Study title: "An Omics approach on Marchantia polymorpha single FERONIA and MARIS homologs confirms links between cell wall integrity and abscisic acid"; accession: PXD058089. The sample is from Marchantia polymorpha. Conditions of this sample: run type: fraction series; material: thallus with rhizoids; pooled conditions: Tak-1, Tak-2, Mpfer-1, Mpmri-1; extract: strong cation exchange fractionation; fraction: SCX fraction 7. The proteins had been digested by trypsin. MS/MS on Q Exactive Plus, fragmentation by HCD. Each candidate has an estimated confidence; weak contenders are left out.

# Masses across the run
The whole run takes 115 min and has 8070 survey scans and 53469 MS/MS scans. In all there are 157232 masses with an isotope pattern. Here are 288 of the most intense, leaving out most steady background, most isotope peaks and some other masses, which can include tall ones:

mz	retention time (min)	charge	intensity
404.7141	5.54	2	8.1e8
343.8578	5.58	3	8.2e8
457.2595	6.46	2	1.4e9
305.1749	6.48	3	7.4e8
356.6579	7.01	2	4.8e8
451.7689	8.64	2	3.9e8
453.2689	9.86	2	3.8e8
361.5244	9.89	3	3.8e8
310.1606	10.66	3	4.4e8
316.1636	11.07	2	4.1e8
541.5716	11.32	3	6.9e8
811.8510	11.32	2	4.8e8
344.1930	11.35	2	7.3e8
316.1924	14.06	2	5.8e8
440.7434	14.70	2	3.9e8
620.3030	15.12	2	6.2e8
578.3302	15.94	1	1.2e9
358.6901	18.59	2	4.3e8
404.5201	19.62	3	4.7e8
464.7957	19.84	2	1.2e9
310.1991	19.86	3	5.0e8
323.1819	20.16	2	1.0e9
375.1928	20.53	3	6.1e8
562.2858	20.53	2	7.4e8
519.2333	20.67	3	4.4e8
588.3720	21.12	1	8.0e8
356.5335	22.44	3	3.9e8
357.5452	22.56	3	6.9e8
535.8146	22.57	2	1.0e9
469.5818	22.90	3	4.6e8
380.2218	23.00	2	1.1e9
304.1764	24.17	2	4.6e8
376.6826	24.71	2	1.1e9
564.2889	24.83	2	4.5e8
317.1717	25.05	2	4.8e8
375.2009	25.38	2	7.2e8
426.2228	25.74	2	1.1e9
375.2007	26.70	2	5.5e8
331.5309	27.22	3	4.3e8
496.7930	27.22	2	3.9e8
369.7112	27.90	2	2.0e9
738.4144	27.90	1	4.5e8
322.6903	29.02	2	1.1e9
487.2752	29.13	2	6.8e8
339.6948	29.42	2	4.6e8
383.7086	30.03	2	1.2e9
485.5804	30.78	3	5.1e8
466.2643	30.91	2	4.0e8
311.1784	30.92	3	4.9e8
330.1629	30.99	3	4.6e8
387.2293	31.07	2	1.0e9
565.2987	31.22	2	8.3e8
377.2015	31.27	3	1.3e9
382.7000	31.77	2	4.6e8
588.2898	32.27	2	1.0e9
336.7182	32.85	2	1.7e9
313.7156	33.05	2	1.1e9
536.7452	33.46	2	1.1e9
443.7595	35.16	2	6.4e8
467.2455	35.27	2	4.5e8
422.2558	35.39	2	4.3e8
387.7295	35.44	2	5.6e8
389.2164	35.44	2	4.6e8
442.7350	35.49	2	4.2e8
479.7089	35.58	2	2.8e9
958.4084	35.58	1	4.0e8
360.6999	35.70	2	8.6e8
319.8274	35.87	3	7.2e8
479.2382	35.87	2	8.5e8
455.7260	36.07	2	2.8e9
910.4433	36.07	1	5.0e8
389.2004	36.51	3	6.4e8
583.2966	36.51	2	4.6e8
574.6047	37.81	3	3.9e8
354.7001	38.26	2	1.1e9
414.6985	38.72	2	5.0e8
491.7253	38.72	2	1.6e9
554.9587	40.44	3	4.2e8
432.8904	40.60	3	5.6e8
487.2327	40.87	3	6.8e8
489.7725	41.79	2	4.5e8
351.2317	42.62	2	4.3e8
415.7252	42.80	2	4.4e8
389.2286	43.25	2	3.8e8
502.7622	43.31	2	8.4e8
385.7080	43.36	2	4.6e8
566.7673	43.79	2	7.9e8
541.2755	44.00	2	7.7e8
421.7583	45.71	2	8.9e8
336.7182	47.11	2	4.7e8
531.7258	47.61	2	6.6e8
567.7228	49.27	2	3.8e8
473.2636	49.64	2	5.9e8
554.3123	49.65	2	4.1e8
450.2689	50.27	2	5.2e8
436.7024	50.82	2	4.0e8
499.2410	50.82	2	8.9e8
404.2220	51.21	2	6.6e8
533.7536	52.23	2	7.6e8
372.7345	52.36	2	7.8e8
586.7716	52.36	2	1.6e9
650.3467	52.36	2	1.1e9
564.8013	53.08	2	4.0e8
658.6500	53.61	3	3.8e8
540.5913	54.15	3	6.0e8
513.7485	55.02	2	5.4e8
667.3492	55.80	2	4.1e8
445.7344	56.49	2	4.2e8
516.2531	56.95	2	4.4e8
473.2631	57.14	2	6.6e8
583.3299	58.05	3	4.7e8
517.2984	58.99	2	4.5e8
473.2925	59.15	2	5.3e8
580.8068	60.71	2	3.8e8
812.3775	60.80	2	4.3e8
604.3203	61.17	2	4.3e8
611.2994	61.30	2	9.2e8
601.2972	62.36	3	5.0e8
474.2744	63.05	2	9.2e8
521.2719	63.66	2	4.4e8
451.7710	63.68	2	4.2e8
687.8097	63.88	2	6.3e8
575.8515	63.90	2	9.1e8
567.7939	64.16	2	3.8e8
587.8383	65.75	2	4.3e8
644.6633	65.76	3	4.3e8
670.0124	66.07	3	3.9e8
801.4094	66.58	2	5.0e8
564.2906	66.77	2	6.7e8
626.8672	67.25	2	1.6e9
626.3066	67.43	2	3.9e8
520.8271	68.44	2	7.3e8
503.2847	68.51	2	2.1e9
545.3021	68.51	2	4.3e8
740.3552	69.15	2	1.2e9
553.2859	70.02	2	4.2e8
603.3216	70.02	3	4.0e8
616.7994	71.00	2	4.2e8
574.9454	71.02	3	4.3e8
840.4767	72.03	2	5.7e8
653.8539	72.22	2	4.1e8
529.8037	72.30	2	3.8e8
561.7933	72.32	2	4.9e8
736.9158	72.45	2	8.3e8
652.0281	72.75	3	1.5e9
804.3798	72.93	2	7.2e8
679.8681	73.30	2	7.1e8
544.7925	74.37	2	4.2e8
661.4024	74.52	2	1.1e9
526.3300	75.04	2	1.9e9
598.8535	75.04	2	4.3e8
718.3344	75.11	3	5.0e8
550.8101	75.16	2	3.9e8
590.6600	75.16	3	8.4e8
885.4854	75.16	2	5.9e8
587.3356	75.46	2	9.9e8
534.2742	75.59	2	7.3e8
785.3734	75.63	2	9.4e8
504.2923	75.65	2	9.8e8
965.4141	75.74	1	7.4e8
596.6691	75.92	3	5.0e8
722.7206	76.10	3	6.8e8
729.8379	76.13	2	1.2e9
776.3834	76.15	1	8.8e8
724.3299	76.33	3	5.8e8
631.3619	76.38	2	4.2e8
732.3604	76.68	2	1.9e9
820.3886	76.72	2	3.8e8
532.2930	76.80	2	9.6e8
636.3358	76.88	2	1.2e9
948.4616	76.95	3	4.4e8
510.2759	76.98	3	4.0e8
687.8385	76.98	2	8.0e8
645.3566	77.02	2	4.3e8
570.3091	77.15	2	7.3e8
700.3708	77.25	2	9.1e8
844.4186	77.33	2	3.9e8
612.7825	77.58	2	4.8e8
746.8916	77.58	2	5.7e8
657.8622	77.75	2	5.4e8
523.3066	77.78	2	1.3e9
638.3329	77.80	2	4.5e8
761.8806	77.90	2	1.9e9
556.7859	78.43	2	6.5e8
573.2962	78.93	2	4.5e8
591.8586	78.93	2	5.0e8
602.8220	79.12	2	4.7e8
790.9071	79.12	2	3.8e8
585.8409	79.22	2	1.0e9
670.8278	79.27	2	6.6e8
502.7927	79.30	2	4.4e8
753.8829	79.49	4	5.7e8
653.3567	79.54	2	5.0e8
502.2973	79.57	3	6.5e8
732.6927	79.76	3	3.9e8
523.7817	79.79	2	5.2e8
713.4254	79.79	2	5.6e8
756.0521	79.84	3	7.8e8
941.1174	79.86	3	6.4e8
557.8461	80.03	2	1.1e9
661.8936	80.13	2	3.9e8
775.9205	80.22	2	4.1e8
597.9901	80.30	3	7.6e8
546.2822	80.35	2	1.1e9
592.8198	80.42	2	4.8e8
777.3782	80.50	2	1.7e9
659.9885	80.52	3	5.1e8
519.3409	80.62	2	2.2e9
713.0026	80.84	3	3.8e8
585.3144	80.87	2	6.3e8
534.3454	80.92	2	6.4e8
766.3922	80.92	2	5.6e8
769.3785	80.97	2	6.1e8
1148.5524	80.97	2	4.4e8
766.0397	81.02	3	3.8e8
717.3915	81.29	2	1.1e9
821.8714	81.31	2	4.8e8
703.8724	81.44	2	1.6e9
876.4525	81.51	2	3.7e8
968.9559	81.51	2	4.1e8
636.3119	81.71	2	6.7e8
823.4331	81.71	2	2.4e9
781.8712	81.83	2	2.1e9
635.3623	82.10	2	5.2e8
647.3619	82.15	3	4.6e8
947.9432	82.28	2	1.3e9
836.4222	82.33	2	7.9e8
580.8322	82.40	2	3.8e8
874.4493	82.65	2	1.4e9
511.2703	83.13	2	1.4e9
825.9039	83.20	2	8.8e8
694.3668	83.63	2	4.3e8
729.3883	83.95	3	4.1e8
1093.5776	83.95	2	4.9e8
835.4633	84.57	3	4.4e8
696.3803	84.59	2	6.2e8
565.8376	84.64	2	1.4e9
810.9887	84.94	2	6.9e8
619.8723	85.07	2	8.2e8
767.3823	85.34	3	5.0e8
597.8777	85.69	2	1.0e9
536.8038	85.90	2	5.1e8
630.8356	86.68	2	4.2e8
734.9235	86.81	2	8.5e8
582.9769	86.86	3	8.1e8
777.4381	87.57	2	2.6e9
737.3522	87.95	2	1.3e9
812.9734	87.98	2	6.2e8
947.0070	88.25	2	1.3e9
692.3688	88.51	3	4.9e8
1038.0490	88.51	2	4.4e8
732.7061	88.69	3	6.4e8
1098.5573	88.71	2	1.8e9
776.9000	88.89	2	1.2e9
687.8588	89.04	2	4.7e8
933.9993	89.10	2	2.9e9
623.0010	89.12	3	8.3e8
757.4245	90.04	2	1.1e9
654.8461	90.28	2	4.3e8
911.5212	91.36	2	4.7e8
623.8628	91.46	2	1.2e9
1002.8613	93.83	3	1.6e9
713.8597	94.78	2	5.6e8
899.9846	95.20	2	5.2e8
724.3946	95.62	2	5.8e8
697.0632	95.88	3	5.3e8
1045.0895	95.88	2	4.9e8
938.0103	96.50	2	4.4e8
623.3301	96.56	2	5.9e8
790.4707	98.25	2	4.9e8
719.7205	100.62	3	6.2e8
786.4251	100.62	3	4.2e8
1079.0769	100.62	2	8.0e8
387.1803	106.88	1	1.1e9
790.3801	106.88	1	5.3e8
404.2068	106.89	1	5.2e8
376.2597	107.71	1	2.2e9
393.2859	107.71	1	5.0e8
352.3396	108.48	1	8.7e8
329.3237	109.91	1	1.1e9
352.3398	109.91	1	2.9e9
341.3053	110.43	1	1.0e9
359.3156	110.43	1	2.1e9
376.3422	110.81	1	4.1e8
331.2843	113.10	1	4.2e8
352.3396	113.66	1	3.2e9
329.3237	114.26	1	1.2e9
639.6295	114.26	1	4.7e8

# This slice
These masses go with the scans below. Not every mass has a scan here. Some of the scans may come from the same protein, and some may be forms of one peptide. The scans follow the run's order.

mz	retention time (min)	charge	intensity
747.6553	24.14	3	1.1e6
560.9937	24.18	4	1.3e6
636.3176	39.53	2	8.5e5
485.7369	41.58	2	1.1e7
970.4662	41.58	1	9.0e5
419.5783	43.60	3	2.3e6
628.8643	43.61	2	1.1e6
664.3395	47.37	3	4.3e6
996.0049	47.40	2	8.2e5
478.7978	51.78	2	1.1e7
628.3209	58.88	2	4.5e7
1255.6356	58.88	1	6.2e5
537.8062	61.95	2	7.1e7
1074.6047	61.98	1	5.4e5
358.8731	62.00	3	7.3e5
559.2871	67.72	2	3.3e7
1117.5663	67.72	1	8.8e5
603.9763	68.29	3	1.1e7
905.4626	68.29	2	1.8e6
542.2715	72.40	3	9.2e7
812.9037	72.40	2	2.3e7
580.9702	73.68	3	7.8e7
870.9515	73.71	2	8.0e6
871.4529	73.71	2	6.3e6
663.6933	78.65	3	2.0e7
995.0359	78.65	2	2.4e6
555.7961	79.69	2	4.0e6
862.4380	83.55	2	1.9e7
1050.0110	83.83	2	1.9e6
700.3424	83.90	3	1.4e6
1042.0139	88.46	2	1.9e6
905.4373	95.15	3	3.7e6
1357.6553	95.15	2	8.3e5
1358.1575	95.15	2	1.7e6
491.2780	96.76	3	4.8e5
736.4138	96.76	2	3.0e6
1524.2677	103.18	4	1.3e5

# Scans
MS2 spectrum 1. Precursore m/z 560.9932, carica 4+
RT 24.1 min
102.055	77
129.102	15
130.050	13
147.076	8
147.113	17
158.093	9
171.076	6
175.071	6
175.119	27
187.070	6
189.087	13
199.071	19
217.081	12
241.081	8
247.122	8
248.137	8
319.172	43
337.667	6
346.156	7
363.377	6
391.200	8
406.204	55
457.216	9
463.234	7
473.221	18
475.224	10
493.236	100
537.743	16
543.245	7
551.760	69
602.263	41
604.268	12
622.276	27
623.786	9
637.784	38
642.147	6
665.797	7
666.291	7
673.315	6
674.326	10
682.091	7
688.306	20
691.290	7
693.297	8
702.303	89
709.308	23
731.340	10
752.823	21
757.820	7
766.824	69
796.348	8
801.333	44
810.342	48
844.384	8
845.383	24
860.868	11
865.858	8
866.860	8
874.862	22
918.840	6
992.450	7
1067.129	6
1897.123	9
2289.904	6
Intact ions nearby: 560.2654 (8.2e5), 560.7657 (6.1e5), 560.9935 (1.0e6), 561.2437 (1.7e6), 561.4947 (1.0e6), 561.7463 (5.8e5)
Peak assignments:
imm. E 102.055
y1-NH3 158.093
a2 175.071
y1 175.119
int(ES-CO) 189.087
int(ES-H2O) 199.071
int(ES) 217.081
y5++ 247.122
y3 319.172
y7-H2O++ 346.156
y4 406.204
b8++ 473.221
y5-H2O 475.224
y5 493.236
b9++ 537.743
b10++ 602.263
y6-H2O 604.268
y6 622.276
b11++ 637.784
b12-H2O++ 693.297
b12++ 702.303
y7 709.308
b13-H2O++ 757.820
b13++ 766.824
b14-H2O++ 801.333
b14++ 810.342
b15-H2O++ 865.858
b15++ 874.862
Putative peptide: SDSLRRDDEEAEESESSGSR (prob. 99%)
Protein: Helicase ATP-binding domain-containing protein (AXG93_4316s1000, A0A176VRR5)

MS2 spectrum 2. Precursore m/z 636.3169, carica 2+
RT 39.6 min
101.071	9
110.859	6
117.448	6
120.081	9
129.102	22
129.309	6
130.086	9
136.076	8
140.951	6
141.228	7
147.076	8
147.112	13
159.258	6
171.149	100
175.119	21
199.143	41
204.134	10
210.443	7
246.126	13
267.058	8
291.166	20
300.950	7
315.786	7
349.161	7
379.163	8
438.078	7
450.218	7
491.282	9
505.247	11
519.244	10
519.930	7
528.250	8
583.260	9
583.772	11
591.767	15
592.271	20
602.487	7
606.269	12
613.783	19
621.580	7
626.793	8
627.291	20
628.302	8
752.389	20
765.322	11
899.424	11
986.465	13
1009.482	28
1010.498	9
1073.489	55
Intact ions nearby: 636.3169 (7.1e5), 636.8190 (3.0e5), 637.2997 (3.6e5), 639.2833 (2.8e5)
Peak assignments:
imm. F 120.081
y1-H2O 129.102
y1-NH3 130.086
y1 147.112
a2 171.149
b2 199.143
y2 204.134
y3 291.166
y8++ 450.218
y5 491.282
y10-H2O++ 528.250
y7 752.389
y8 899.424
y9 986.465
y10 1073.489
Putative peptide: VVSSM[Oxidation]FNTVSGK (prob. 99%)
Protein: UDP-glucose 6-dehydrogenase (AXG93_115s1920, A0A176W7A5)

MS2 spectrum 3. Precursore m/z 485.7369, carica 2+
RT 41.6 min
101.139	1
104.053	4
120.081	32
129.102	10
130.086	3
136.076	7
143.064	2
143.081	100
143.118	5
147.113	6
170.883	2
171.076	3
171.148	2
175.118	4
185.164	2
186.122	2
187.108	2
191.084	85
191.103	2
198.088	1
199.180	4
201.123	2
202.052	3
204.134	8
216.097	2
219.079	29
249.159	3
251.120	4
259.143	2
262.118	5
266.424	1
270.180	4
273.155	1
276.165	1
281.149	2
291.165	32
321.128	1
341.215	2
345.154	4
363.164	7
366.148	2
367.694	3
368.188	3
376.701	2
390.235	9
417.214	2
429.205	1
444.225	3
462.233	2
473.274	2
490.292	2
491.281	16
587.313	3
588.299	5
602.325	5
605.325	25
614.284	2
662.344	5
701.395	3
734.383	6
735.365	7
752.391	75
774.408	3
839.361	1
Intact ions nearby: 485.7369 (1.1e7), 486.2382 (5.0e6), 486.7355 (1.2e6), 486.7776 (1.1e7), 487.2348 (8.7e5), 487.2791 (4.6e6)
Compared with scan 2, this peptide measures about 301.16 Da lighter. Shared peaks include scan 2's y1, y2, y3, y5 and y7.
Peak assignments:
imm. M 104.053
imm. F 120.081
y1-H2O 129.102
y1-NH3 130.086
y1 147.113
y2-H2O 186.122
y2-NH3 187.108
a2 191.084
int(NT-H2O) 198.088
int(TV) 201.123
y2 204.134
int(NT) 216.097
b2 219.079
int(FN) 262.118
y3-H2O 273.155
y3 291.165
int(FNT-H2O) 345.154
int(FNT) 363.164
b3 366.148
y7-H2O++ 367.694
y7-NH3++ 368.188
y7++ 376.701
y4 390.235
int(FNTV) 462.233
y5-H2O 473.274
y5 491.281
y6-H2O 587.313
y6-NH3 588.299
y6 605.325
y7-H2O 734.383
y7-NH3 735.365
y7 752.391
Putative peptide: SMFNTVSGK (prob. 99%)
Protein: UDP-glucose 6-dehydrogenase (AXG93_115s1920, A0A176W7A5)

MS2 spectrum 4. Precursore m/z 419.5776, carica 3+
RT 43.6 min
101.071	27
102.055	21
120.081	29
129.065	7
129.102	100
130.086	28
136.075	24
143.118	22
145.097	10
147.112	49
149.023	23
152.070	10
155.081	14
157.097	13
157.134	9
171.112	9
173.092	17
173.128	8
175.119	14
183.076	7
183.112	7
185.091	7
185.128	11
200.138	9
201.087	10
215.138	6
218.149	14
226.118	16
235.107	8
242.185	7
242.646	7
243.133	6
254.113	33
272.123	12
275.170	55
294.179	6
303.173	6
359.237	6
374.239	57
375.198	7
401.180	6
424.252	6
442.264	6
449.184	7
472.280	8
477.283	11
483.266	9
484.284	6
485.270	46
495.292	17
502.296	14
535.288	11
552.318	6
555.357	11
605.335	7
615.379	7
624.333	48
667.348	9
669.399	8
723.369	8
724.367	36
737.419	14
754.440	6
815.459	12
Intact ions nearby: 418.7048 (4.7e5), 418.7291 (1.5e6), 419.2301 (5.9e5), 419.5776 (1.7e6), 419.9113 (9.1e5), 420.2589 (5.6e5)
Peak assignments:
imm. Q 101.071
a1 102.055
int(GA) 129.065
y1-H2O 129.102
y1-NH3 130.086
y1 147.112
int(VG) 157.097
int(AL-CO) 157.134
a2 173.092
b2-H2O 183.076
int(AL) 185.128
y2-H2O 200.138
b2 201.087
int(EL-CO) 215.138
y2 218.149
int(LK) 242.185
int(EL) 243.133
y3 275.170
y4 374.239
b4-H2O 424.252
b4 442.264
y9++ 472.280
b9-NH3++ 483.266
y5-NH3 485.270
b5-H2O 495.292
y5 502.296
y6 615.379
b6-H2O 624.333
b7-H2O 737.419
y8 815.459
Putative peptide: EALKAELQVGAK (prob. 99%)
Protein: Helicase ATP-binding domain-containing protein (AXG93_4316s1000, A0A176VRR5)

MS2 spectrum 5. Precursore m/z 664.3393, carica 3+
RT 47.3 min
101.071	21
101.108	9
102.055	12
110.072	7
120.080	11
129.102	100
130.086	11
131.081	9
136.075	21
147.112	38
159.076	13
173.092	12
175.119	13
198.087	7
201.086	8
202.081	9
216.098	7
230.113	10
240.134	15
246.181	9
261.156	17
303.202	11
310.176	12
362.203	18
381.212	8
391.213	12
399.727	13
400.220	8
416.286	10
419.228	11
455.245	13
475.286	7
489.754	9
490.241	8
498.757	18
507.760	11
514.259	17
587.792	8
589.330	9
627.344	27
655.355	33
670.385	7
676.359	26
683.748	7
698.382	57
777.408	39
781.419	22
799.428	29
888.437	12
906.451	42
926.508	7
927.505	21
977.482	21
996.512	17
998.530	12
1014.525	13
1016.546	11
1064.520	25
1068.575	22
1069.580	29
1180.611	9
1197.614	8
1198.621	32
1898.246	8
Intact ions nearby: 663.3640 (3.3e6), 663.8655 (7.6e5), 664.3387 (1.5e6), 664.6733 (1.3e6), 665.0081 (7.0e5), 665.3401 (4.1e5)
Peak assignments:
imm. Q 101.071
imm. K 101.108
imm. E 102.055
y1-H2O 129.102
y1-NH3 130.086
y2++ 131.081
y1 147.112
int(SA) 159.076
y3-NH3++ 173.092
int(QS-H2O) 198.087
int(AE) 201.086
int(SN) 202.081
int(QS) 216.098
int(TQ) 230.113
y2 261.156
y3 362.203
b7-H2O++ 391.213
b7++ 400.220
b8-H2O++ 455.245
y4 475.286
b9-H2O++ 498.757
b9++ 507.760
b4 514.259
y11-H2O++ 587.792
y5 589.330
b5 627.344
a6 670.385
y6 676.359
b6 698.382
y7 777.408
b7-H2O 781.419
b7 799.428
y8-H2O 888.437
y8 906.451
y9 977.482
b9-H2O 996.512
b9 1014.525
y10 1064.520
Putative peptide: IRDELATQSAETSNLTNK (prob. 99%)
Protein: Uncharacterized protein (AXG93_3040s1020, A0A176W1C8)

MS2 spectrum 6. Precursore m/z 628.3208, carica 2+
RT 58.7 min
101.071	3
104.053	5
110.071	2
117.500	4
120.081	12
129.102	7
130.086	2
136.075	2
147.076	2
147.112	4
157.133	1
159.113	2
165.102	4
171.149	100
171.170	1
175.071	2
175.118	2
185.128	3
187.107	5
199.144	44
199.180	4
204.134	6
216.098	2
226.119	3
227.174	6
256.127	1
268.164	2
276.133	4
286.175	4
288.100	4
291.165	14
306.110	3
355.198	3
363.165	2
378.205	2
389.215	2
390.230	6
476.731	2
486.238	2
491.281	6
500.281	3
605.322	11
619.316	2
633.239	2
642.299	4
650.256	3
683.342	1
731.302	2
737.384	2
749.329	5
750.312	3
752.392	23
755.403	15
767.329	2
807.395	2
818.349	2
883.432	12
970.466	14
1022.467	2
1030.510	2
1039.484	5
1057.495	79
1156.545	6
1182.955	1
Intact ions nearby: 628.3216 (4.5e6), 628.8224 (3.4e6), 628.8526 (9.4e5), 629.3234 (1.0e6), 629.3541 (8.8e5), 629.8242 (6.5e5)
Against scan 2, this peptide measures about 15.99 Da lighter. Recurring here: scan 2's b2, y1, y2, y3, y5 and y7. Moved by the same mass: that scan's y8 to 883.432, y9 to 970.466, y10 to 1057.495.
Peak assignments:
imm. M 104.053
imm. F 120.081
y1-H2O 129.102
y1-NH3 130.086
int(SS-CO) 147.076
y1 147.112
a2 171.149
int(SS) 175.071
y2-NH3 187.107
b2 199.144
y2 204.134
int(NT) 216.098
b3-H2O 268.164
b3 286.175
int(SSM-H2O) 288.100
y3 291.165
int(SSM) 306.110
b4-H2O 355.198
int(FNT) 363.165
y4 390.230
y9-H2O++ 476.731
b5-H2O 486.238
y5 491.281
y6 605.322
p-H2O++ 619.316
y7 752.392
y8 883.432
y9 970.466
y10-H2O 1039.484
y10 1057.495
Putative peptide: VVSSMFNTVSGK (prob. 99%)
Protein: UDP-glucose 6-dehydrogenase (AXG93_115s1920, A0A176W7A5)

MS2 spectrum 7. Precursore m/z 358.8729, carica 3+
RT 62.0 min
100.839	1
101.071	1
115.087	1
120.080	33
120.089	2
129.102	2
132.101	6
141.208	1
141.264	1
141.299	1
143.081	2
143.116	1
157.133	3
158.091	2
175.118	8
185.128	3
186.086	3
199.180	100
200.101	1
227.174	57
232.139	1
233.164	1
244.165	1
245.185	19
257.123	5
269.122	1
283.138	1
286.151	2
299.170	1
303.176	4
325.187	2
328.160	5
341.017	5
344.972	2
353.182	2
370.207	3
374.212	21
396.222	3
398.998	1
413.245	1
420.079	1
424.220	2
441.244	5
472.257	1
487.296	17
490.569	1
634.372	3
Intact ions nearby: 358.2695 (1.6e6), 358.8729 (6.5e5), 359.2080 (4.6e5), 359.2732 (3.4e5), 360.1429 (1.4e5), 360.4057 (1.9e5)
Peak assignments:
imm. Q 101.071
imm. F 120.080
a2 157.133
y1-NH3 158.091
y1 175.118
b2 185.128
int(AAN) 257.123
y2-NH3 286.151
y2 303.176
int(AANA) 328.160
b4-NH3 353.182
b4 370.207
y3 374.212
b5-NH3 424.220
b5 441.244
y4 487.296
y5 634.372
Putative peptide: LAANAFLAQR (prob. 99%)
Protein: UDP-glucose 6-dehydrogenase (AXG93_115s1920, A0A176W7A5)

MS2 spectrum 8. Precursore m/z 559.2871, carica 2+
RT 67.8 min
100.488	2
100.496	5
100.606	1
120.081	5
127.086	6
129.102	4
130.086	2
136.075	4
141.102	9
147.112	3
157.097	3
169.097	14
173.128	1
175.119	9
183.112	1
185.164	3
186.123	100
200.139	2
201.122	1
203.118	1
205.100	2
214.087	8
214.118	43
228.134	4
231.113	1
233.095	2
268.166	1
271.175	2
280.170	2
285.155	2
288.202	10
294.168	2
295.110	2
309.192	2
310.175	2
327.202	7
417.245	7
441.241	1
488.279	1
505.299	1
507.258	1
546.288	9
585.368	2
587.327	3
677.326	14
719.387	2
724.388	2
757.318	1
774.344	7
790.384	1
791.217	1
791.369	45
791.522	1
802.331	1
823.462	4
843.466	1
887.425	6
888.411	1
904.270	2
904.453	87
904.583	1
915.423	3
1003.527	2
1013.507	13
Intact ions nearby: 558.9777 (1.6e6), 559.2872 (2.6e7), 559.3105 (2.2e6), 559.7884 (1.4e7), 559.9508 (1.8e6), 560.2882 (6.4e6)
Peak assignments:
y1 175.119
a2 186.123
int(LN-CO) 200.139
b2 214.118
int(LN) 228.134
y2-NH3 271.175
y2 288.202
b3-H2O 309.192
b3-NH3 310.175
b3 327.202
y3 417.245
b4 441.241
y4 546.288
y5 677.326
y6-NH3 774.344
y6 791.369
y7-NH3 887.425
y7 904.453
y8 1003.527
Putative peptide: NVLNMEELR (prob. 99%)
Protein: UDP-glucose 6-dehydrogenase (AXG93_115s1920, A0A176W7A5)

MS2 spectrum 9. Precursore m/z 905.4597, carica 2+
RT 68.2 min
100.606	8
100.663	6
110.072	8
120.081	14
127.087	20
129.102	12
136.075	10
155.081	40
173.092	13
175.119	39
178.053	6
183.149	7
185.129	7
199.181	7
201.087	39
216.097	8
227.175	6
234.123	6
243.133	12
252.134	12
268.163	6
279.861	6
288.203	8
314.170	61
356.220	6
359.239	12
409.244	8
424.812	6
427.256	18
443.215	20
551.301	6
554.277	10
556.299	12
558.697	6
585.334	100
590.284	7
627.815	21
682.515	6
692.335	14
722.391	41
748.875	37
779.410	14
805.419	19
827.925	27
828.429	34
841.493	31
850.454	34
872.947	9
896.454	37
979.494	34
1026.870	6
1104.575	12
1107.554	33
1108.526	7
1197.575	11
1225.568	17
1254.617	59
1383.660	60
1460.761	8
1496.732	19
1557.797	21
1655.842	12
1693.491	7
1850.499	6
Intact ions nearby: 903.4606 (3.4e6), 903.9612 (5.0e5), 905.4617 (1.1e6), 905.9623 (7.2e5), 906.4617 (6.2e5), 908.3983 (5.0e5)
Peak assignments:
imm. H 110.072
imm. F 120.081
a2 173.092
y1 175.119
int(AI) 185.129
int(II-CO) 199.181
b2 201.087
int(II) 227.175
int(IE) 243.133
y2 288.203
b3 314.170
int(IIE) 356.220
y3 359.239
b4-H2O 409.244
b4 427.256
y9++ 554.277
b5 556.299
y5 585.334
y10++ 627.815
y11++ 692.335
y6 722.391
y12++ 748.875
y13++ 805.419
y7 850.454
p-H2O++ 896.454
y8 979.494
y9 1107.554
b10 1225.568
y10 1254.617
y11 1383.660
y12 1496.732
Putative peptide: EAIIEFQEQHPEAIR (prob. 99%)
Protein: Helicase ATP-binding domain-containing protein (AXG93_4316s1000, A0A176VRR5)

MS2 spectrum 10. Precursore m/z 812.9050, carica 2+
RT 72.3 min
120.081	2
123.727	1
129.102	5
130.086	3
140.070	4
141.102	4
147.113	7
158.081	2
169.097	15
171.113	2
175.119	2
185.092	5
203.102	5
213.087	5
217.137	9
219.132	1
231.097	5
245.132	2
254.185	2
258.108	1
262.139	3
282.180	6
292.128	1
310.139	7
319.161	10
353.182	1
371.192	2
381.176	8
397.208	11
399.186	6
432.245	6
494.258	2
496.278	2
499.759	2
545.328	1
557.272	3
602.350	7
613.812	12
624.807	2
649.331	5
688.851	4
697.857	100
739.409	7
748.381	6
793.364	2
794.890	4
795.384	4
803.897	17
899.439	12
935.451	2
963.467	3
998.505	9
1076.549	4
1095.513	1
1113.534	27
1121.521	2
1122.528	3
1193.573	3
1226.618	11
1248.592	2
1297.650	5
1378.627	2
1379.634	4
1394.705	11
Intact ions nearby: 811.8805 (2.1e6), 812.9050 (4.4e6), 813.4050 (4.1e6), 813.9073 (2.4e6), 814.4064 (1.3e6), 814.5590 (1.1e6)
Peak assignments:
y1-H2O 129.102
y1-NH3 130.086
int(PA-CO) 141.102
y1 147.113
int(PA) 169.097
int(GL) 171.113
a2 203.102
b2-H2O 213.087
b2 231.097
y2 262.139
int(PAI) 282.180
b3-H2O 310.139
y3 319.161
a4 371.192
b4-H2O 381.176
int(PAID) 397.208
b4 399.186
y4 432.245
b5-H2O 494.258
int(PAIDV) 496.278
y9++ 499.759
y5 545.328
y10++ 557.272
y6 602.350
y11++ 613.812
y12++ 649.331
y13-H2O++ 688.851
y13++ 697.857
y7 739.409
y14++ 748.381
p-H2O++ 803.897
y8 899.439
y9 998.505
y10-H2O 1095.513
y10 1113.534
y11 1226.618
y12 1297.650
y13 1394.705
Putative peptide: ETPAIDVC[Carbamidomethyl]HGLLGDK (prob. 99%)
Protein: UDP-glucose 6-dehydrogenase (AXG93_115s1920, A0A176W7A5)

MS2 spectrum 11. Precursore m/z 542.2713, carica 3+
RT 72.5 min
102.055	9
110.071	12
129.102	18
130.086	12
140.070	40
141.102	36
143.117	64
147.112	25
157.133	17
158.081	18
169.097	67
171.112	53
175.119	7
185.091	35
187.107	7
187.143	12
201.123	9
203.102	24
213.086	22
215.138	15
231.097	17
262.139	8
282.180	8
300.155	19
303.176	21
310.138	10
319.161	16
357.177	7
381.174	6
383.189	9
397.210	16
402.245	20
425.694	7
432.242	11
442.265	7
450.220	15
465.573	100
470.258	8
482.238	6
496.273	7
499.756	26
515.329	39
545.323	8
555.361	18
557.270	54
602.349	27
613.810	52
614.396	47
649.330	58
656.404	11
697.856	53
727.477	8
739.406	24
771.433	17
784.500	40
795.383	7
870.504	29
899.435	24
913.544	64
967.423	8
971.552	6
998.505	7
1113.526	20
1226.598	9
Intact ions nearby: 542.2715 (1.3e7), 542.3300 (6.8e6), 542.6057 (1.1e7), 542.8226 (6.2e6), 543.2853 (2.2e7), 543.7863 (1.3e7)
The same neutral mass as scan 10, at another charge and at about the same time. The peaks in common include scan 10's y8, y9, y9++, y10, y10++, y11++, y12++ and y13++.
Peak assignments:
a1 102.055
imm. H 110.071
y1-H2O 129.102
y1-NH3 130.086
y1 147.112
a2 203.102
b2-H2O 213.086
b2 231.097
y2 262.139
int(PAI) 282.180
a3 300.155
b3-H2O 310.138
y3 319.161
b4-H2O 381.174
y4 432.242
y8++ 450.220
y13+++ 465.573
int(PAIDV) 496.273
y9++ 499.756
y5 545.323
y10++ 557.270
y6 602.349
y11++ 613.810
y12++ 649.330
y13++ 697.856
y7 739.406
y8 899.435
y9 998.505
y10 1113.526
Putative peptide: ETPAIDVC[Carbamidomethyl]HGLLGDK (prob. 99%)
Protein: UDP-glucose 6-dehydrogenase (AXG93_115s1920, A0A176W7A5)
Probable second peptide in the scan: AVEGLVLVGAR, 2+, precursor 542.33. Ions: b2 171.112, y1 175.119, y3 303.176, b4 357.177, y4 402.245, b5 470.258, y5 515.329, y6 614.396, y7 727.477, y8 784.500, y9 913.544

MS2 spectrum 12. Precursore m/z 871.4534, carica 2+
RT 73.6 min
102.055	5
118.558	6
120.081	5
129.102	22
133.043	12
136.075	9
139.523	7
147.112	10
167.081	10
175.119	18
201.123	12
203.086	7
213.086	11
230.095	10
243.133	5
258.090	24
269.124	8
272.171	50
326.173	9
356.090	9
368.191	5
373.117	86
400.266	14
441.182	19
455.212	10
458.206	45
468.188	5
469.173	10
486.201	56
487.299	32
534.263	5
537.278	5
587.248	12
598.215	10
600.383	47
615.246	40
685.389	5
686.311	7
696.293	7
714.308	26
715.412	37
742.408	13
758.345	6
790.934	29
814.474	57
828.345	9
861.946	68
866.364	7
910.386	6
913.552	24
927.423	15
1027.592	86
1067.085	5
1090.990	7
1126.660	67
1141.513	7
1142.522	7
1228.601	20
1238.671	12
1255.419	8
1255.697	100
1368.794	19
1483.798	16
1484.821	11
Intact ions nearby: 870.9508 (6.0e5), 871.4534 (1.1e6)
Peak assignments:
imm. E 102.055
a1 133.043
y1 175.119
int(IS) 201.123
int(PD) 213.086
a2 230.095
int(IE) 243.133
b2 258.090
y2 272.171
int(PDI) 326.173
b3 373.117
y3 400.266
int(PDIE) 455.212
a4 458.206
b4-H2O 468.188
b4 486.201
y4 487.299
a5 587.248
y5 600.383
b5 615.246
b6-H2O 696.293
b6 714.308
y6 715.412
y13++ 742.408
y14++ 790.934
y7 814.474
b7 828.345
p-H2O++ 861.946
b8-NH3 910.386
y8 913.552
b8 927.423
y9 1027.592
y10 1126.660
b10 1141.513
b10 iso1 1142.522
y11-NH3 1238.671
y11 1255.697
y12 1368.794
y13 1483.798
Putative peptide: C[Carbamidomethyl]PDIEVNVVDISKPR as its M+1 isotope (prob. 99%)
Protein: UDP-glucose 6-dehydrogenase (AXG93_115s1920, A0A176W7A5)

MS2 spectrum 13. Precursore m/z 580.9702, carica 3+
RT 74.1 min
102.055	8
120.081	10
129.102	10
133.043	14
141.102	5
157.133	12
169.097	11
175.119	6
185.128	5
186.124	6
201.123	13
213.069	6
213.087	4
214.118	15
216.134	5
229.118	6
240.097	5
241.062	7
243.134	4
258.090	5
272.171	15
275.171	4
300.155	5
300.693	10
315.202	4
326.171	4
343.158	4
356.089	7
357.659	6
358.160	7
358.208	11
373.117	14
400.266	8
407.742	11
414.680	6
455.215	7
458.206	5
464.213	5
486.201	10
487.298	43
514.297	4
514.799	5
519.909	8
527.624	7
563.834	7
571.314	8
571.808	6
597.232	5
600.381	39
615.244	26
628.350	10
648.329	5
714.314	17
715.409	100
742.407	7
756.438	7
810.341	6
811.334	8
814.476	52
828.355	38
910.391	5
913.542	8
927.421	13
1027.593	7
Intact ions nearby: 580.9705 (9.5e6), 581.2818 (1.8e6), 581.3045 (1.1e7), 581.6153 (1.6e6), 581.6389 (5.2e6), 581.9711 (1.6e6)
Peak assignments:
imm. E 102.055
a1 133.043
y1 175.119
int(VN-CO) 186.124
int(IS) 201.123
int(PD) 213.087
int(VN) 214.118
int(SK) 216.134
int(DI) 229.118
int(IE) 243.134
b2 258.090
y2 272.171
y5++ 300.693
int(PDI) 326.171
int(EVN) 343.158
int(DIE) 358.160
y6++ 358.208
b3 373.117
y3 400.266
y7++ 407.742
int(PDIE) 455.215
a4 458.206
b4 486.201
y4 487.298
y9++ 514.297
y9++ iso1 514.799
y14+++ 527.624
y10++ 563.834
b5-H2O 597.232
y5 600.381
b5 615.244
y11++ 628.350
b6 714.314
y6 715.409
y13++ 742.407
b7-H2O 810.341
b7-NH3 811.334
y7 814.476
b7 828.355
b8-NH3 910.391
y8 913.542
b8 927.421
y9 1027.593
Putative peptide: C[Carbamidomethyl]PDIEVNVVDISKPR (prob. 95%) / PC[Carbamidomethyl]DIEVNVVDISKPR (prob. 5%)
The order of two neighbouring residues is in doubt.
Protein: UDP-glucose 6-dehydrogenase (AXG93_115s1920, A0A176W7A5)

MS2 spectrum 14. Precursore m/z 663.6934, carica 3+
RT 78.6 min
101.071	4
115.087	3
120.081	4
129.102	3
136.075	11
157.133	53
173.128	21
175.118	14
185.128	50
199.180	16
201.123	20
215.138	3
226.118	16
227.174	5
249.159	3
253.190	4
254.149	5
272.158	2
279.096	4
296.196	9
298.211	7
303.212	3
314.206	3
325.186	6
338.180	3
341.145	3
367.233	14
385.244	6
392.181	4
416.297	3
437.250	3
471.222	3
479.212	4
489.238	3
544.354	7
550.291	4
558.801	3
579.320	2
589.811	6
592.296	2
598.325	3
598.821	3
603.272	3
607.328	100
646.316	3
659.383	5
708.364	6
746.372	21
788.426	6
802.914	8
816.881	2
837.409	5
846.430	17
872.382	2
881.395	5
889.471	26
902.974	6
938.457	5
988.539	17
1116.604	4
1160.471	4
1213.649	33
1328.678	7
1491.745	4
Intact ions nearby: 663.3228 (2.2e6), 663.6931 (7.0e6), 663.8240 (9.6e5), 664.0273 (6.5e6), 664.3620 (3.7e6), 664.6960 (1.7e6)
Peak assignments:
imm. Q 101.071
imm. Y 136.075
a2 157.133
int(LS-CO) 173.128
y1 175.118
b2 185.128
int(LL-CO) 199.180
int(LS) 201.123
int(PQ) 226.118
int(LL) 227.174
int(YD) 279.096
int(LLS-H2O) 296.196
b3 298.211
y2 303.212
int(LLS) 314.206
int(PQV) 325.186
int(DPQ) 341.145
b4-H2O 367.233
b4 385.244
int(IYD) 392.181
y3 416.297
int(SIYD) 479.212
y4 544.354
y9-NH3++ 550.291
y9++ 558.801
y10-H2O++ 598.325
y10-NH3++ 598.821
y10++ 607.328
y5 659.383
y12++ 746.372
y6 788.426
y13++ 802.914
y14++ 846.430
y7 889.471
y15++ 902.974
y8 988.539
y9 1116.604
y10 1213.649
y11 1328.678
y12 1491.745
Putative peptide: ALLSIYDPQVTEDQIKR (prob. 99%)
Protein: a variant or close relative of UDP-glucose 6-dehydrogenase (AXG93_115s1920, A0A176W7A5)

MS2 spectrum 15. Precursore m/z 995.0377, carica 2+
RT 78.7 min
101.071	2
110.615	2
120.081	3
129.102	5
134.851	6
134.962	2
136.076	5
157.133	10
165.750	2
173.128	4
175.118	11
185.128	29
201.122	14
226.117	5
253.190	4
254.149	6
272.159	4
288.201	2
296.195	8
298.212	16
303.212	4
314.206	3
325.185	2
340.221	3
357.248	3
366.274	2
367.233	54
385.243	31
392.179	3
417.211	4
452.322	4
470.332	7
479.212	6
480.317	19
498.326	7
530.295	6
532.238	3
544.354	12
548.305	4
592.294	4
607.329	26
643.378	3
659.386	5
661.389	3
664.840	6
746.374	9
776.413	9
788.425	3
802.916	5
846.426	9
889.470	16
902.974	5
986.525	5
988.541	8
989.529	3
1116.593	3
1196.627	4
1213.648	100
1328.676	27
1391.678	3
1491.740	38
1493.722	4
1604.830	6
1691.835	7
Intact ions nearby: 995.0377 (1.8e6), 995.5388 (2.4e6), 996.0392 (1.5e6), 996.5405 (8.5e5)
The same neutral mass as scan 14, at another charge and at about the same time. Recurring here: scan 14's y10, y10++, y11, y12, y12++, y13++, y14++ and y15++.
Peak assignments:
imm. Q 101.071
imm. Y 136.076
a2 157.133
int(LS-CO) 173.128
y1 175.118
b2 185.128
int(LS) 201.122
int(PQ) 226.117
int(LLS-H2O) 296.195
b3 298.212
y2 303.212
int(LLS) 314.206
int(PQV) 325.185
a4 357.248
b4-H2O 367.233
b4 385.243
int(IYD) 392.179
a5 470.332
int(SIYD) 479.212
b5-H2O 480.317
b5 498.326
y4 544.354
y10++ 607.329
b6-H2O 643.378
y5 659.386
b6 661.389
y11++ 664.840
y12++ 746.374
b7 776.413
y6 788.425
y13++ 802.916
y14++ 846.426
y7 889.470
y15++ 902.974
p-NH3++ 986.525
y8 988.541
y9 1116.593
y10-NH3 1196.627
y10 1213.648
y11 1328.676
y12 1491.740
y13 1604.830
y14 1691.835
Putative peptide: ALLSIYDPQVTEDQIKR (prob. 99%)
Protein: a variant or close relative of UDP-glucose 6-dehydrogenase (AXG93_115s1920, A0A176W7A5)

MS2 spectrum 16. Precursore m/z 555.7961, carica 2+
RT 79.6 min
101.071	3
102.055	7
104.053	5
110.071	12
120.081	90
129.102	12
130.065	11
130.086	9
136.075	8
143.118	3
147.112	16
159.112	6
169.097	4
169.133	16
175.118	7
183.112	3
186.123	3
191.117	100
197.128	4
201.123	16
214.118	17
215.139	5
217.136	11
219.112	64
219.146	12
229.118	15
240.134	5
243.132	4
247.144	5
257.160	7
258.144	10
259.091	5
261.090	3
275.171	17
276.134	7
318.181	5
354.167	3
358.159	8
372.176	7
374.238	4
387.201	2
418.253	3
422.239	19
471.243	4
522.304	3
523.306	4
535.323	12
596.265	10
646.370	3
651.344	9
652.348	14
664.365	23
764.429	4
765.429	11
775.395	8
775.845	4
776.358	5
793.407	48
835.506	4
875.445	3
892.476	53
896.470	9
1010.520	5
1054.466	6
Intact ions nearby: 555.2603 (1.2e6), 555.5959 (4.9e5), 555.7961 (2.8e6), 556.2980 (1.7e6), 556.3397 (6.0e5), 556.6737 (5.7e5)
Peak assignments:
imm. Q 101.071
imm. E 102.055
imm. F 120.081
y1-H2O 129.102
y1-NH3 130.086
y1 147.112
a2 191.117
int(VE-CO) 201.123
int(EL-CO) 215.139
b2 219.112
int(VE) 229.118
int(EL) 243.132
int(FV) 247.144
y2-H2O 257.160
y2-NH3 258.144
int(EE) 259.091
y2 275.171
int(FQ) 276.134
b3 318.181
int(EEL-H2O) 354.167
int(VEE) 358.159
int(EEL) 372.176
y3 422.239
int(VEEL) 471.243
y4 535.323
y5 664.365
y6-H2O 775.395
y6 793.407
y7-NH3 875.445
y7 892.476
Putative peptide: AFVEELFQK (prob. 99%)
Protein: Helicase ATP-binding domain-containing protein (AXG93_4316s1000, A0A176VRR5)

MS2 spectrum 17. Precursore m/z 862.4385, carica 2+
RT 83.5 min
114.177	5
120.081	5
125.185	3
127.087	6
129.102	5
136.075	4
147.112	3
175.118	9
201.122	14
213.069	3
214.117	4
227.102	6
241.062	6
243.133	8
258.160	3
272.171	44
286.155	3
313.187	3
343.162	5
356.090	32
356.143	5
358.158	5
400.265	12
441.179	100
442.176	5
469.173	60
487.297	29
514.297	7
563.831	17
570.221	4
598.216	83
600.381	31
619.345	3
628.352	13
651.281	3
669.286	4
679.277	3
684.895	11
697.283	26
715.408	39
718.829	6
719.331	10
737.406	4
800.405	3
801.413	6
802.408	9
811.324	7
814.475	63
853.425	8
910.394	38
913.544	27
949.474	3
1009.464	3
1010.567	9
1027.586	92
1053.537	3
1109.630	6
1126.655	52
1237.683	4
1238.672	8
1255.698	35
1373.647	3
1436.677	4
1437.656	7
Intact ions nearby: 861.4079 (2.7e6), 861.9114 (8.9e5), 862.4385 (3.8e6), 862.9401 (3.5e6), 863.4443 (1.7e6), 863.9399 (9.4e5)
Relative to scan 13, the neutral mass is about 17.03 Da lighter. The peaks in common include scan 13's y5, y6, y7, y8, y9, y9++, y10++ and y11++. Moved by the same mass: scan 13's b2 to 241.062, b3 to 356.090, b4 to 469.173, b5 to 598.216, b6 to 697.283.
Peak assignments:
y1 175.118
int(IS) 201.122
a2 213.069
int(VN) 214.117
b2 241.062
int(IE) 243.133
y2 272.171
int(VNV) 313.187
int(EVN) 343.162
b3 356.090
int(DIE) 358.158
y3 400.265
a4 441.179
b4 469.173
y4 487.297
y9++ 514.297
y10++ 563.831
a5 570.221
b5 598.216
y5 600.381
y11-H2O++ 619.345
y11++ 628.352
a6 669.286
b6-H2O 679.277
y12++ 684.895
b6 697.283
y6 715.408
b7 811.324
y7 814.475
p-H2O++ 853.425
b8 910.394
y8 913.544
b9 1009.464
y9-NH3 1010.567
y9 1027.586
y10-NH3 1109.630
y10 1126.655
y11-H2O 1237.683
y11-NH3 1238.672
y11 1255.698
Putative peptide: C[Pyro-carbamidomethyl]PDIEVNVVDISKPR (prob. 75%)
Protein: UDP-glucose 6-dehydrogenase (AXG93_115s1920, A0A176W7A5), if the peptide is right

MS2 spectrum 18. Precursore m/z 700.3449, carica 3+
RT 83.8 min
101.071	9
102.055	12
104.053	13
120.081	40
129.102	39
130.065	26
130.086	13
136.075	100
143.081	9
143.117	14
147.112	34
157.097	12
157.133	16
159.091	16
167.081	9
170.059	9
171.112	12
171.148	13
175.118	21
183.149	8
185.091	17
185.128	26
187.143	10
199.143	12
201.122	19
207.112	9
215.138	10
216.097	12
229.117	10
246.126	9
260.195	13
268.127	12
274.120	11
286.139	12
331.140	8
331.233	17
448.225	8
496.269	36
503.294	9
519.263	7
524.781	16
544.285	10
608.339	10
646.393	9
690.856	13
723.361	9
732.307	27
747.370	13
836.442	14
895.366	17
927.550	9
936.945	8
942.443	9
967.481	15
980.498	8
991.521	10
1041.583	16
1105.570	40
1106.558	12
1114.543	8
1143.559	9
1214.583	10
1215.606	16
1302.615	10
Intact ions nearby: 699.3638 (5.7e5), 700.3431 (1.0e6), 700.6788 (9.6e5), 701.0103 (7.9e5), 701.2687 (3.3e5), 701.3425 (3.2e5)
Peak assignments:
imm. M 104.053
y1-H2O 129.102
y1-NH3 130.086
imm. Y 136.075
y1 147.112
a2 246.126
y2 260.195
b2 274.120
int(C[Carbamidomethyl]IG) 331.140
y3 331.233
y9++ 496.269
y10++ 524.781
y11-H2O++ 544.285
y6 646.393
b7 732.307
b8 895.366
y9 991.521
y11 1105.570
Putative peptide: IC[Carbamidomethyl]C[Carbamidomethyl]IGAGYVGGPTM[Oxidation]AMIALK (prob. 95%)
Protein: UDP-glucose 6-dehydrogenase (AXG93_115s1920, A0A176W7A5)

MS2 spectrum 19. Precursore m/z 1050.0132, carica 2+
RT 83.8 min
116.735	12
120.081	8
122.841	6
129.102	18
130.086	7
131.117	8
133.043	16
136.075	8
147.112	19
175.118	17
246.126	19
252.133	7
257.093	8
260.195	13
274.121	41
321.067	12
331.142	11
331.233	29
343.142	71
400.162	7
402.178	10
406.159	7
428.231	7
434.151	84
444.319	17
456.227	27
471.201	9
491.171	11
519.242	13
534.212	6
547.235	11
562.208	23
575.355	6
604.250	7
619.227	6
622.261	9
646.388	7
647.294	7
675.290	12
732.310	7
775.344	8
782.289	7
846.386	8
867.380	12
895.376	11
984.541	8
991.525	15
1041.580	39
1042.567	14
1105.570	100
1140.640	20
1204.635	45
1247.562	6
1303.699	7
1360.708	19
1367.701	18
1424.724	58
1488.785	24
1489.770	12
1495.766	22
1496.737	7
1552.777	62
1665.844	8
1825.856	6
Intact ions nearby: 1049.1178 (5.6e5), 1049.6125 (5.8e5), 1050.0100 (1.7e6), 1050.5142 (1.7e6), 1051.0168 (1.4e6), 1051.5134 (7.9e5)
Same neutral mass as scan 18, in a different charge state and at about the same time. The peaks in common include that scan's b7, b8, y1, y2, y3, y6, y9 and y11.
Peak assignments:
y1-H2O 129.102
y1-NH3 130.086
imm. C(cam) 133.043
imm. Y 136.075
y1 147.112
a2 246.126
y2 260.195
b2 274.121
int(C[Carbamidomethyl]C[Carbamidomethyl]) 321.067
int(C[Carbamidomethyl]IG) 331.142
y3 331.233
int(C[Carbamidomethyl]IGA) 402.178
a3 406.159
b3 434.151
y4 444.319
int(C[Carbamidomethyl]C[Carbamidomethyl]IG) 491.171
a4 519.242
b4 547.235
y5 575.355
b5 604.250
y6 646.388
a6 647.294
b6 675.290
b7 732.310
a8 867.380
b8 895.376
y9 991.525
y11 1105.570
y12-CH4SO 1140.640
y12 1204.635
y13-CH4SO 1303.699
y13 1367.701
y14 1424.724
y16-CH4SO 1488.785
y15 1495.766
y16 1552.777
y17 1665.844
Putative peptide: IC[Carbamidomethyl]C[Carbamidomethyl]IGAGYVGGPTM[Oxidation]AMIALK (prob. 99%)
Protein: UDP-glucose 6-dehydrogenase (AXG93_115s1920, A0A176W7A5)

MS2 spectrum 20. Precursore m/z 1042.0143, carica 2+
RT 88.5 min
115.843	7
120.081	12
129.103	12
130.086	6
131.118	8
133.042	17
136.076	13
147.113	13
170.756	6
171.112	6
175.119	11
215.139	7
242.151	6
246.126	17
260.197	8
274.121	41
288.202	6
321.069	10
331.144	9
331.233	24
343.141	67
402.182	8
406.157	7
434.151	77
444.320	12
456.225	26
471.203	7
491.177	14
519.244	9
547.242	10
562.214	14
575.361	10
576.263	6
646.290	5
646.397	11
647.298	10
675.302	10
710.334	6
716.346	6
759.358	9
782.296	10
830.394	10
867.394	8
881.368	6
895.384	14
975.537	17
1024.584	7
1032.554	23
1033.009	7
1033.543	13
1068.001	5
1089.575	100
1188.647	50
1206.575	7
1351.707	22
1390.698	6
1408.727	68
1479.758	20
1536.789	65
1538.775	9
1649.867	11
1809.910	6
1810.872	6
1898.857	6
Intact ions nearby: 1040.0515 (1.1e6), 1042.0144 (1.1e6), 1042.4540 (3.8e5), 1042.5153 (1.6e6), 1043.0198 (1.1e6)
Against scan 19, this peptide measures about 16.00 Da lighter. The peaks in common include scan 19's b6, b8, y1, y2, y3, y4, y5 and y6. Shifted by that mass: that scan's y9 to 975.537, y11 to 1089.575, y12 to 1188.647, y13 to 1351.707, y14 to 1408.727.
Peak assignments:
y1-H2O 129.103
y1-NH3 130.086
imm. C(cam) 133.042
imm. Y 136.076
y1 147.113
int(IG) 171.112
int(IGA) 242.151
a2 246.126
y2 260.197
b2 274.121
int(C[Carbamidomethyl]C[Carbamidomethyl]) 321.069
int(C[Carbamidomethyl]IG) 331.144
y3 331.233
int(C[Carbamidomethyl]IGA) 402.182
a3 406.157
b3 434.151
y4 444.320
int(C[Carbamidomethyl]C[Carbamidomethyl]IG) 491.177
a4 519.244
b4 547.242
y5 575.361
y6 646.397
a6 647.298
b6 675.302
b8 895.384
y9 975.537
y10 1032.554
p-H2O++ 1033.009
y11 1089.575
y12 1188.647
y13 1351.707
y14-H2O 1390.698
y14 1408.727
y15 1479.758
y16 1536.789
y17 1649.867
y18 1809.910
Putative peptide: IC[Carbamidomethyl]C[Carbamidomethyl]IGAGYVGGPTMAMIALK (prob. 99%)
Protein: UDP-glucose 6-dehydrogenase (AXG93_115s1920, A0A176W7A5)

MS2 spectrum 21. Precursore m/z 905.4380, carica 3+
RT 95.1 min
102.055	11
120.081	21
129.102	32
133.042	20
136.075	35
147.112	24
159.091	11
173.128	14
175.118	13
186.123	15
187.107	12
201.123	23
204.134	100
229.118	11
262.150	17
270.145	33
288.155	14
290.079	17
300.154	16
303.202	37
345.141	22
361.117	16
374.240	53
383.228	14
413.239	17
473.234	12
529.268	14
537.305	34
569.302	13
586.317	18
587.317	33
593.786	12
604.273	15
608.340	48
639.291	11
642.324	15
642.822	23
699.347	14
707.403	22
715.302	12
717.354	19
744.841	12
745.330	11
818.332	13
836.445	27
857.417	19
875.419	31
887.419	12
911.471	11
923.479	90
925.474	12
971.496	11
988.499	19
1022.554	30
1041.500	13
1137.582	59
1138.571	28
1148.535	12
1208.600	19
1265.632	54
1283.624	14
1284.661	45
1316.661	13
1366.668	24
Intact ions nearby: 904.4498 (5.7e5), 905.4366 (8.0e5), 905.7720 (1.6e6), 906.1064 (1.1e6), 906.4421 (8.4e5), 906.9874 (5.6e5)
Peak assignments:
imm. E 102.055
y1-H2O 129.102
imm. C(cam) 133.042
imm. Y 136.075
y1 147.112
a2 173.128
y2-H2O 186.123
y2-NH3 187.107
b2 201.123
y2 204.134
int(EV) 229.118
b3-H2O 270.145
b3 288.155
int(C[Carbamidomethyl]E) 290.079
int(EVA) 300.154
y3 303.202
int(TGAD) 345.141
int(C[Carbamidomethyl]EA) 361.117
y4 374.240
b4-H2O 383.228
y5 537.305
y11++ 569.302
b6 586.317
y6 608.340
b7-H2O 699.347
y7 707.403
b7 717.354
y8 836.445
b9-H2O 857.417
b9 875.419
y9 923.479
b10-NH3 971.496
b10 988.499
y10 1022.554
y11 1137.582
b11 1148.535
y12 1208.600
y13 1265.632
y14 1366.668
Putative peptide: ISSINAMSALC[Carbamidomethyl]EATGADVSEVAYAVGK (prob. 99%)
Protein: UDP-glucose 6-dehydrogenase (AXG93_115s1920, A0A176W7A5)

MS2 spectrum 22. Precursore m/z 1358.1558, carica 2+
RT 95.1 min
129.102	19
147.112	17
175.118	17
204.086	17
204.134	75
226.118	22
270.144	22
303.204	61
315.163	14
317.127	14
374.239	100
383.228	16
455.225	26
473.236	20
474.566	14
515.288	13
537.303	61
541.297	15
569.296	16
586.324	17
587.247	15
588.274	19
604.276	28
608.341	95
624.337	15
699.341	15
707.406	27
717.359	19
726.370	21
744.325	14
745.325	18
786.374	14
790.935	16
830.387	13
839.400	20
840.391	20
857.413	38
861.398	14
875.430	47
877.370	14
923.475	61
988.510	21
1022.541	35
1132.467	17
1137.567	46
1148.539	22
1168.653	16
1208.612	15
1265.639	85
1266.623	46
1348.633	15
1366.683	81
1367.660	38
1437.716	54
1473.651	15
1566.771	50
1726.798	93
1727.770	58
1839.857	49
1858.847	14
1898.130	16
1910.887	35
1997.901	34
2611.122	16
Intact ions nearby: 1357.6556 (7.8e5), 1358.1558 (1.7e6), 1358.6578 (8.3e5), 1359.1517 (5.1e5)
Peak assignments:
y1-H2O 129.102
y1 147.112
y2 204.134
b3-H2O 270.144
y3 303.204
int(SIN) 315.163
int(NAM) 317.127
y4 374.239
b4-H2O 383.228
b5 515.288
y5 537.303
b6-NH3 569.296
b6 586.324
y6 608.341
b7-H2O 699.341
y7 707.406
b7 717.359
b8-H2O 786.374
b9-H2O 857.413
b9 875.430
y9 923.475
b10 988.510
y10 1022.541
y11 1137.567
b11 1148.539
y12 1208.612
y13 1265.639
b13 1348.633
y14 1366.683
y15 1437.716
y16 1566.771
y17 1726.798
y18 1839.857
y19 1910.887
Putative peptide: ISSINAMSALC[Carbamidomethyl]EATGADVSEVAYAVGK as its M+1 isotope (prob. 99%)
Protein: UDP-glucose 6-dehydrogenase (AXG93_115s1920, A0A176W7A5)

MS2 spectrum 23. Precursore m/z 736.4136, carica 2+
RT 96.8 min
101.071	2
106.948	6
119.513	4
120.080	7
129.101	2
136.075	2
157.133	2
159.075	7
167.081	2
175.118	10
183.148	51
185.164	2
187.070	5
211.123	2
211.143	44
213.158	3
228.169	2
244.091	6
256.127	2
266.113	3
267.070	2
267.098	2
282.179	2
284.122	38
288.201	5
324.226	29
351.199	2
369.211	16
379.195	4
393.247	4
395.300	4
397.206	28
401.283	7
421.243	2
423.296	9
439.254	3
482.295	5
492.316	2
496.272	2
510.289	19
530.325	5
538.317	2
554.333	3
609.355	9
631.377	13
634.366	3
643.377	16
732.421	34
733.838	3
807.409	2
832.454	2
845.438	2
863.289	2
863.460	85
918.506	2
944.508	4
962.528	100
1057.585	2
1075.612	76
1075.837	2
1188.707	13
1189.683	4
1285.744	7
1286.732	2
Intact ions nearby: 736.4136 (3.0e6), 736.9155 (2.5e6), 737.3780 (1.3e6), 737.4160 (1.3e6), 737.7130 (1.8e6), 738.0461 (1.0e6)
Peak assignments:
a2 159.075
y1 175.118
int(PI-CO) 183.148
int(LV-CO) 185.164
b2 187.070
int(PI) 211.143
int(LV) 213.158
a3 256.127
b3-H2O 266.113
int(API) 282.179
b3 284.122
y2 288.201
int(PIL) 324.226
a4 369.211
b4-H2O 379.195
b4 397.206
y3 401.283
int(PILV) 423.296
a5 482.295
b5 510.289
y4 530.325
int(PILVM) 554.333
b6 609.355
y5 631.377
y11-H2O++ 634.366
y11++ 643.377
y6 732.421
y7 863.460
y8 962.528
y9 1075.612
y11 1285.744
Putative peptide: DAPILVMTTEILR (prob. 99%)
Protein: Helicase ATP-binding domain-containing protein (AXG93_4316s1000, A0A176VRR5)

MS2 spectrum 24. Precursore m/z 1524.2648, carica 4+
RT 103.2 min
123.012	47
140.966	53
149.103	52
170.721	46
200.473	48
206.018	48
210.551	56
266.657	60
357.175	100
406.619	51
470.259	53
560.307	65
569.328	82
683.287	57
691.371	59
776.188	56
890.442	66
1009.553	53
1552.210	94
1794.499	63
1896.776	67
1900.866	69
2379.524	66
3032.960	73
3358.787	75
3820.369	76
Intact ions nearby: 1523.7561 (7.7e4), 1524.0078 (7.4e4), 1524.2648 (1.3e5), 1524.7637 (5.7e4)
Peak assignments: no ion series assigned
Putative peptide: unassigned

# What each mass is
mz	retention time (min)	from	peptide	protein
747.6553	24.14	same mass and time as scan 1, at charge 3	SDSLRRDDEEAEESESSGSR	Helicase ATP-binding domain-containing protein (A0A176VRR5)
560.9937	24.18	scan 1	SDSLRRDDEEAEESESSGSR	Helicase ATP-binding domain-containing protein (A0A176VRR5)
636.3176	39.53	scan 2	VVSSM[Oxidation]FNTVSGK	UDP-glucose 6-dehydrogenase (A0A176W7A5)
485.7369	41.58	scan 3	SMFNTVSGK	UDP-glucose 6-dehydrogenase (A0A176W7A5)
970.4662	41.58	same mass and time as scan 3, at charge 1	SMFNTVSGK	UDP-glucose 6-dehydrogenase (A0A176W7A5)
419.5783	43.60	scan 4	EALKAELQVGAK	Helicase ATP-binding domain-containing protein (A0A176VRR5)
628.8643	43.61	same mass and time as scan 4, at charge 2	EALKAELQVGAK	Helicase ATP-binding domain-containing protein (A0A176VRR5)
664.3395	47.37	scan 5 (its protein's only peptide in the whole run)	IRDELATQSAETSNLTNK	Uncharacterized protein (A0A176W1C8) (rests on one peptide)
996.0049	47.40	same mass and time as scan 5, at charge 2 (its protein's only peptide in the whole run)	IRDELATQSAETSNLTNK	Uncharacterized protein (A0A176W1C8) (rests on one peptide)
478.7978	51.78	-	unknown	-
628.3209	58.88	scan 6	VVSSMFNTVSGK	UDP-glucose 6-dehydrogenase (A0A176W7A5)
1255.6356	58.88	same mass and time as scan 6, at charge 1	VVSSMFNTVSGK	UDP-glucose 6-dehydrogenase (A0A176W7A5)
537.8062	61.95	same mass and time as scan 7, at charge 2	LAANAFLAQR	UDP-glucose 6-dehydrogenase (A0A176W7A5)
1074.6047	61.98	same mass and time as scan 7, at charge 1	LAANAFLAQR	UDP-glucose 6-dehydrogenase (A0A176W7A5)
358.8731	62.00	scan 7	LAANAFLAQR	UDP-glucose 6-dehydrogenase (A0A176W7A5)
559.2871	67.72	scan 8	NVLNMEELR	UDP-glucose 6-dehydrogenase (A0A176W7A5)
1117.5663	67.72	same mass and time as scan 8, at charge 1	NVLNMEELR	UDP-glucose 6-dehydrogenase (A0A176W7A5)
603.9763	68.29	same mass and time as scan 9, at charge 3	EAIIEFQEQHPEAIR	Helicase ATP-binding domain-containing protein (A0A176VRR5)
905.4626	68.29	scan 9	EAIIEFQEQHPEAIR	Helicase ATP-binding domain-containing protein (A0A176VRR5)
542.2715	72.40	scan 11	ETPAIDVC[Carbamidomethyl]HGLLGDK	UDP-glucose 6-dehydrogenase (A0A176W7A5)
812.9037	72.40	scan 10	ETPAIDVC[Carbamidomethyl]HGLLGDK	UDP-glucose 6-dehydrogenase (A0A176W7A5)
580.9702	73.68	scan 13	C[Carbamidomethyl]PDIEVNVVDISKPR	UDP-glucose 6-dehydrogenase (A0A176W7A5)
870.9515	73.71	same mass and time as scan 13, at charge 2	C[Carbamidomethyl]PDIEVNVVDISKPR	UDP-glucose 6-dehydrogenase (A0A176W7A5)
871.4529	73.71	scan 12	C[Carbamidomethyl]PDIEVNVVDISKPR as its M+1 isotope	UDP-glucose 6-dehydrogenase (A0A176W7A5)
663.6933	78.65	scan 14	ALLSIYDPQVTEDQIKR	a variant or close relative of UDP-glucose 6-dehydrogenase (A0A176W7A5)
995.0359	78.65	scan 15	ALLSIYDPQVTEDQIKR	a variant or close relative of UDP-glucose 6-dehydrogenase (A0A176W7A5)
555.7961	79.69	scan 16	AFVEELFQK	Helicase ATP-binding domain-containing protein (A0A176VRR5)
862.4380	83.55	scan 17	C[Pyro-carbamidomethyl]PDIEVNVVDISKPR (uncertain)	UDP-glucose 6-dehydrogenase (A0A176W7A5), if the peptide is right
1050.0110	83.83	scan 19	IC[Carbamidomethyl]C[Carbamidomethyl]IGAGYVGGPTM[Oxidation]AMIALK	UDP-glucose 6-dehydrogenase (A0A176W7A5)
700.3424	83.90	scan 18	IC[Carbamidomethyl]C[Carbamidomethyl]IGAGYVGGPTM[Oxidation]AMIALK	UDP-glucose 6-dehydrogenase (A0A176W7A5)
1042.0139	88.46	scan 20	IC[Carbamidomethyl]C[Carbamidomethyl]IGAGYVGGPTMAMIALK	UDP-glucose 6-dehydrogenase (A0A176W7A5)
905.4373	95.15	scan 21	ISSINAMSALC[Carbamidomethyl]EATGADVSEVAYAVGK	UDP-glucose 6-dehydrogenase (A0A176W7A5)
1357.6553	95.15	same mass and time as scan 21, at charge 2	ISSINAMSALC[Carbamidomethyl]EATGADVSEVAYAVGK	UDP-glucose 6-dehydrogenase (A0A176W7A5)
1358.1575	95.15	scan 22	ISSINAMSALC[Carbamidomethyl]EATGADVSEVAYAVGK as its M+1 isotope	UDP-glucose 6-dehydrogenase (A0A176W7A5)
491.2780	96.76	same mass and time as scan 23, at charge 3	DAPILVMTTEILR	Helicase ATP-binding domain-containing protein (A0A176VRR5)
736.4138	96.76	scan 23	DAPILVMTTEILR	Helicase ATP-binding domain-containing protein (A0A176VRR5)
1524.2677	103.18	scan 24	unknown	-

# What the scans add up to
- Scans 1, 4, 9, 16 and 23: 5 peptides of Helicase ATP-binding domain-containing protein (AXG93_4316s1000, A0A176VRR5). These scans cover residues 298-317, 501-513, 752-766, 790-798 and 1119-1130 of its 1433 residues.
- Scans 2, 3, 6, 7, 8, 10, 11, 12, 13, 14, 15, 18, 19, 20, 21 and 22: 9 peptides of UDP-glucose 6-dehydrogenase (AXG93_115s1920, A0A176W7A5) or of its close relatives. Scan 17 may belong here too.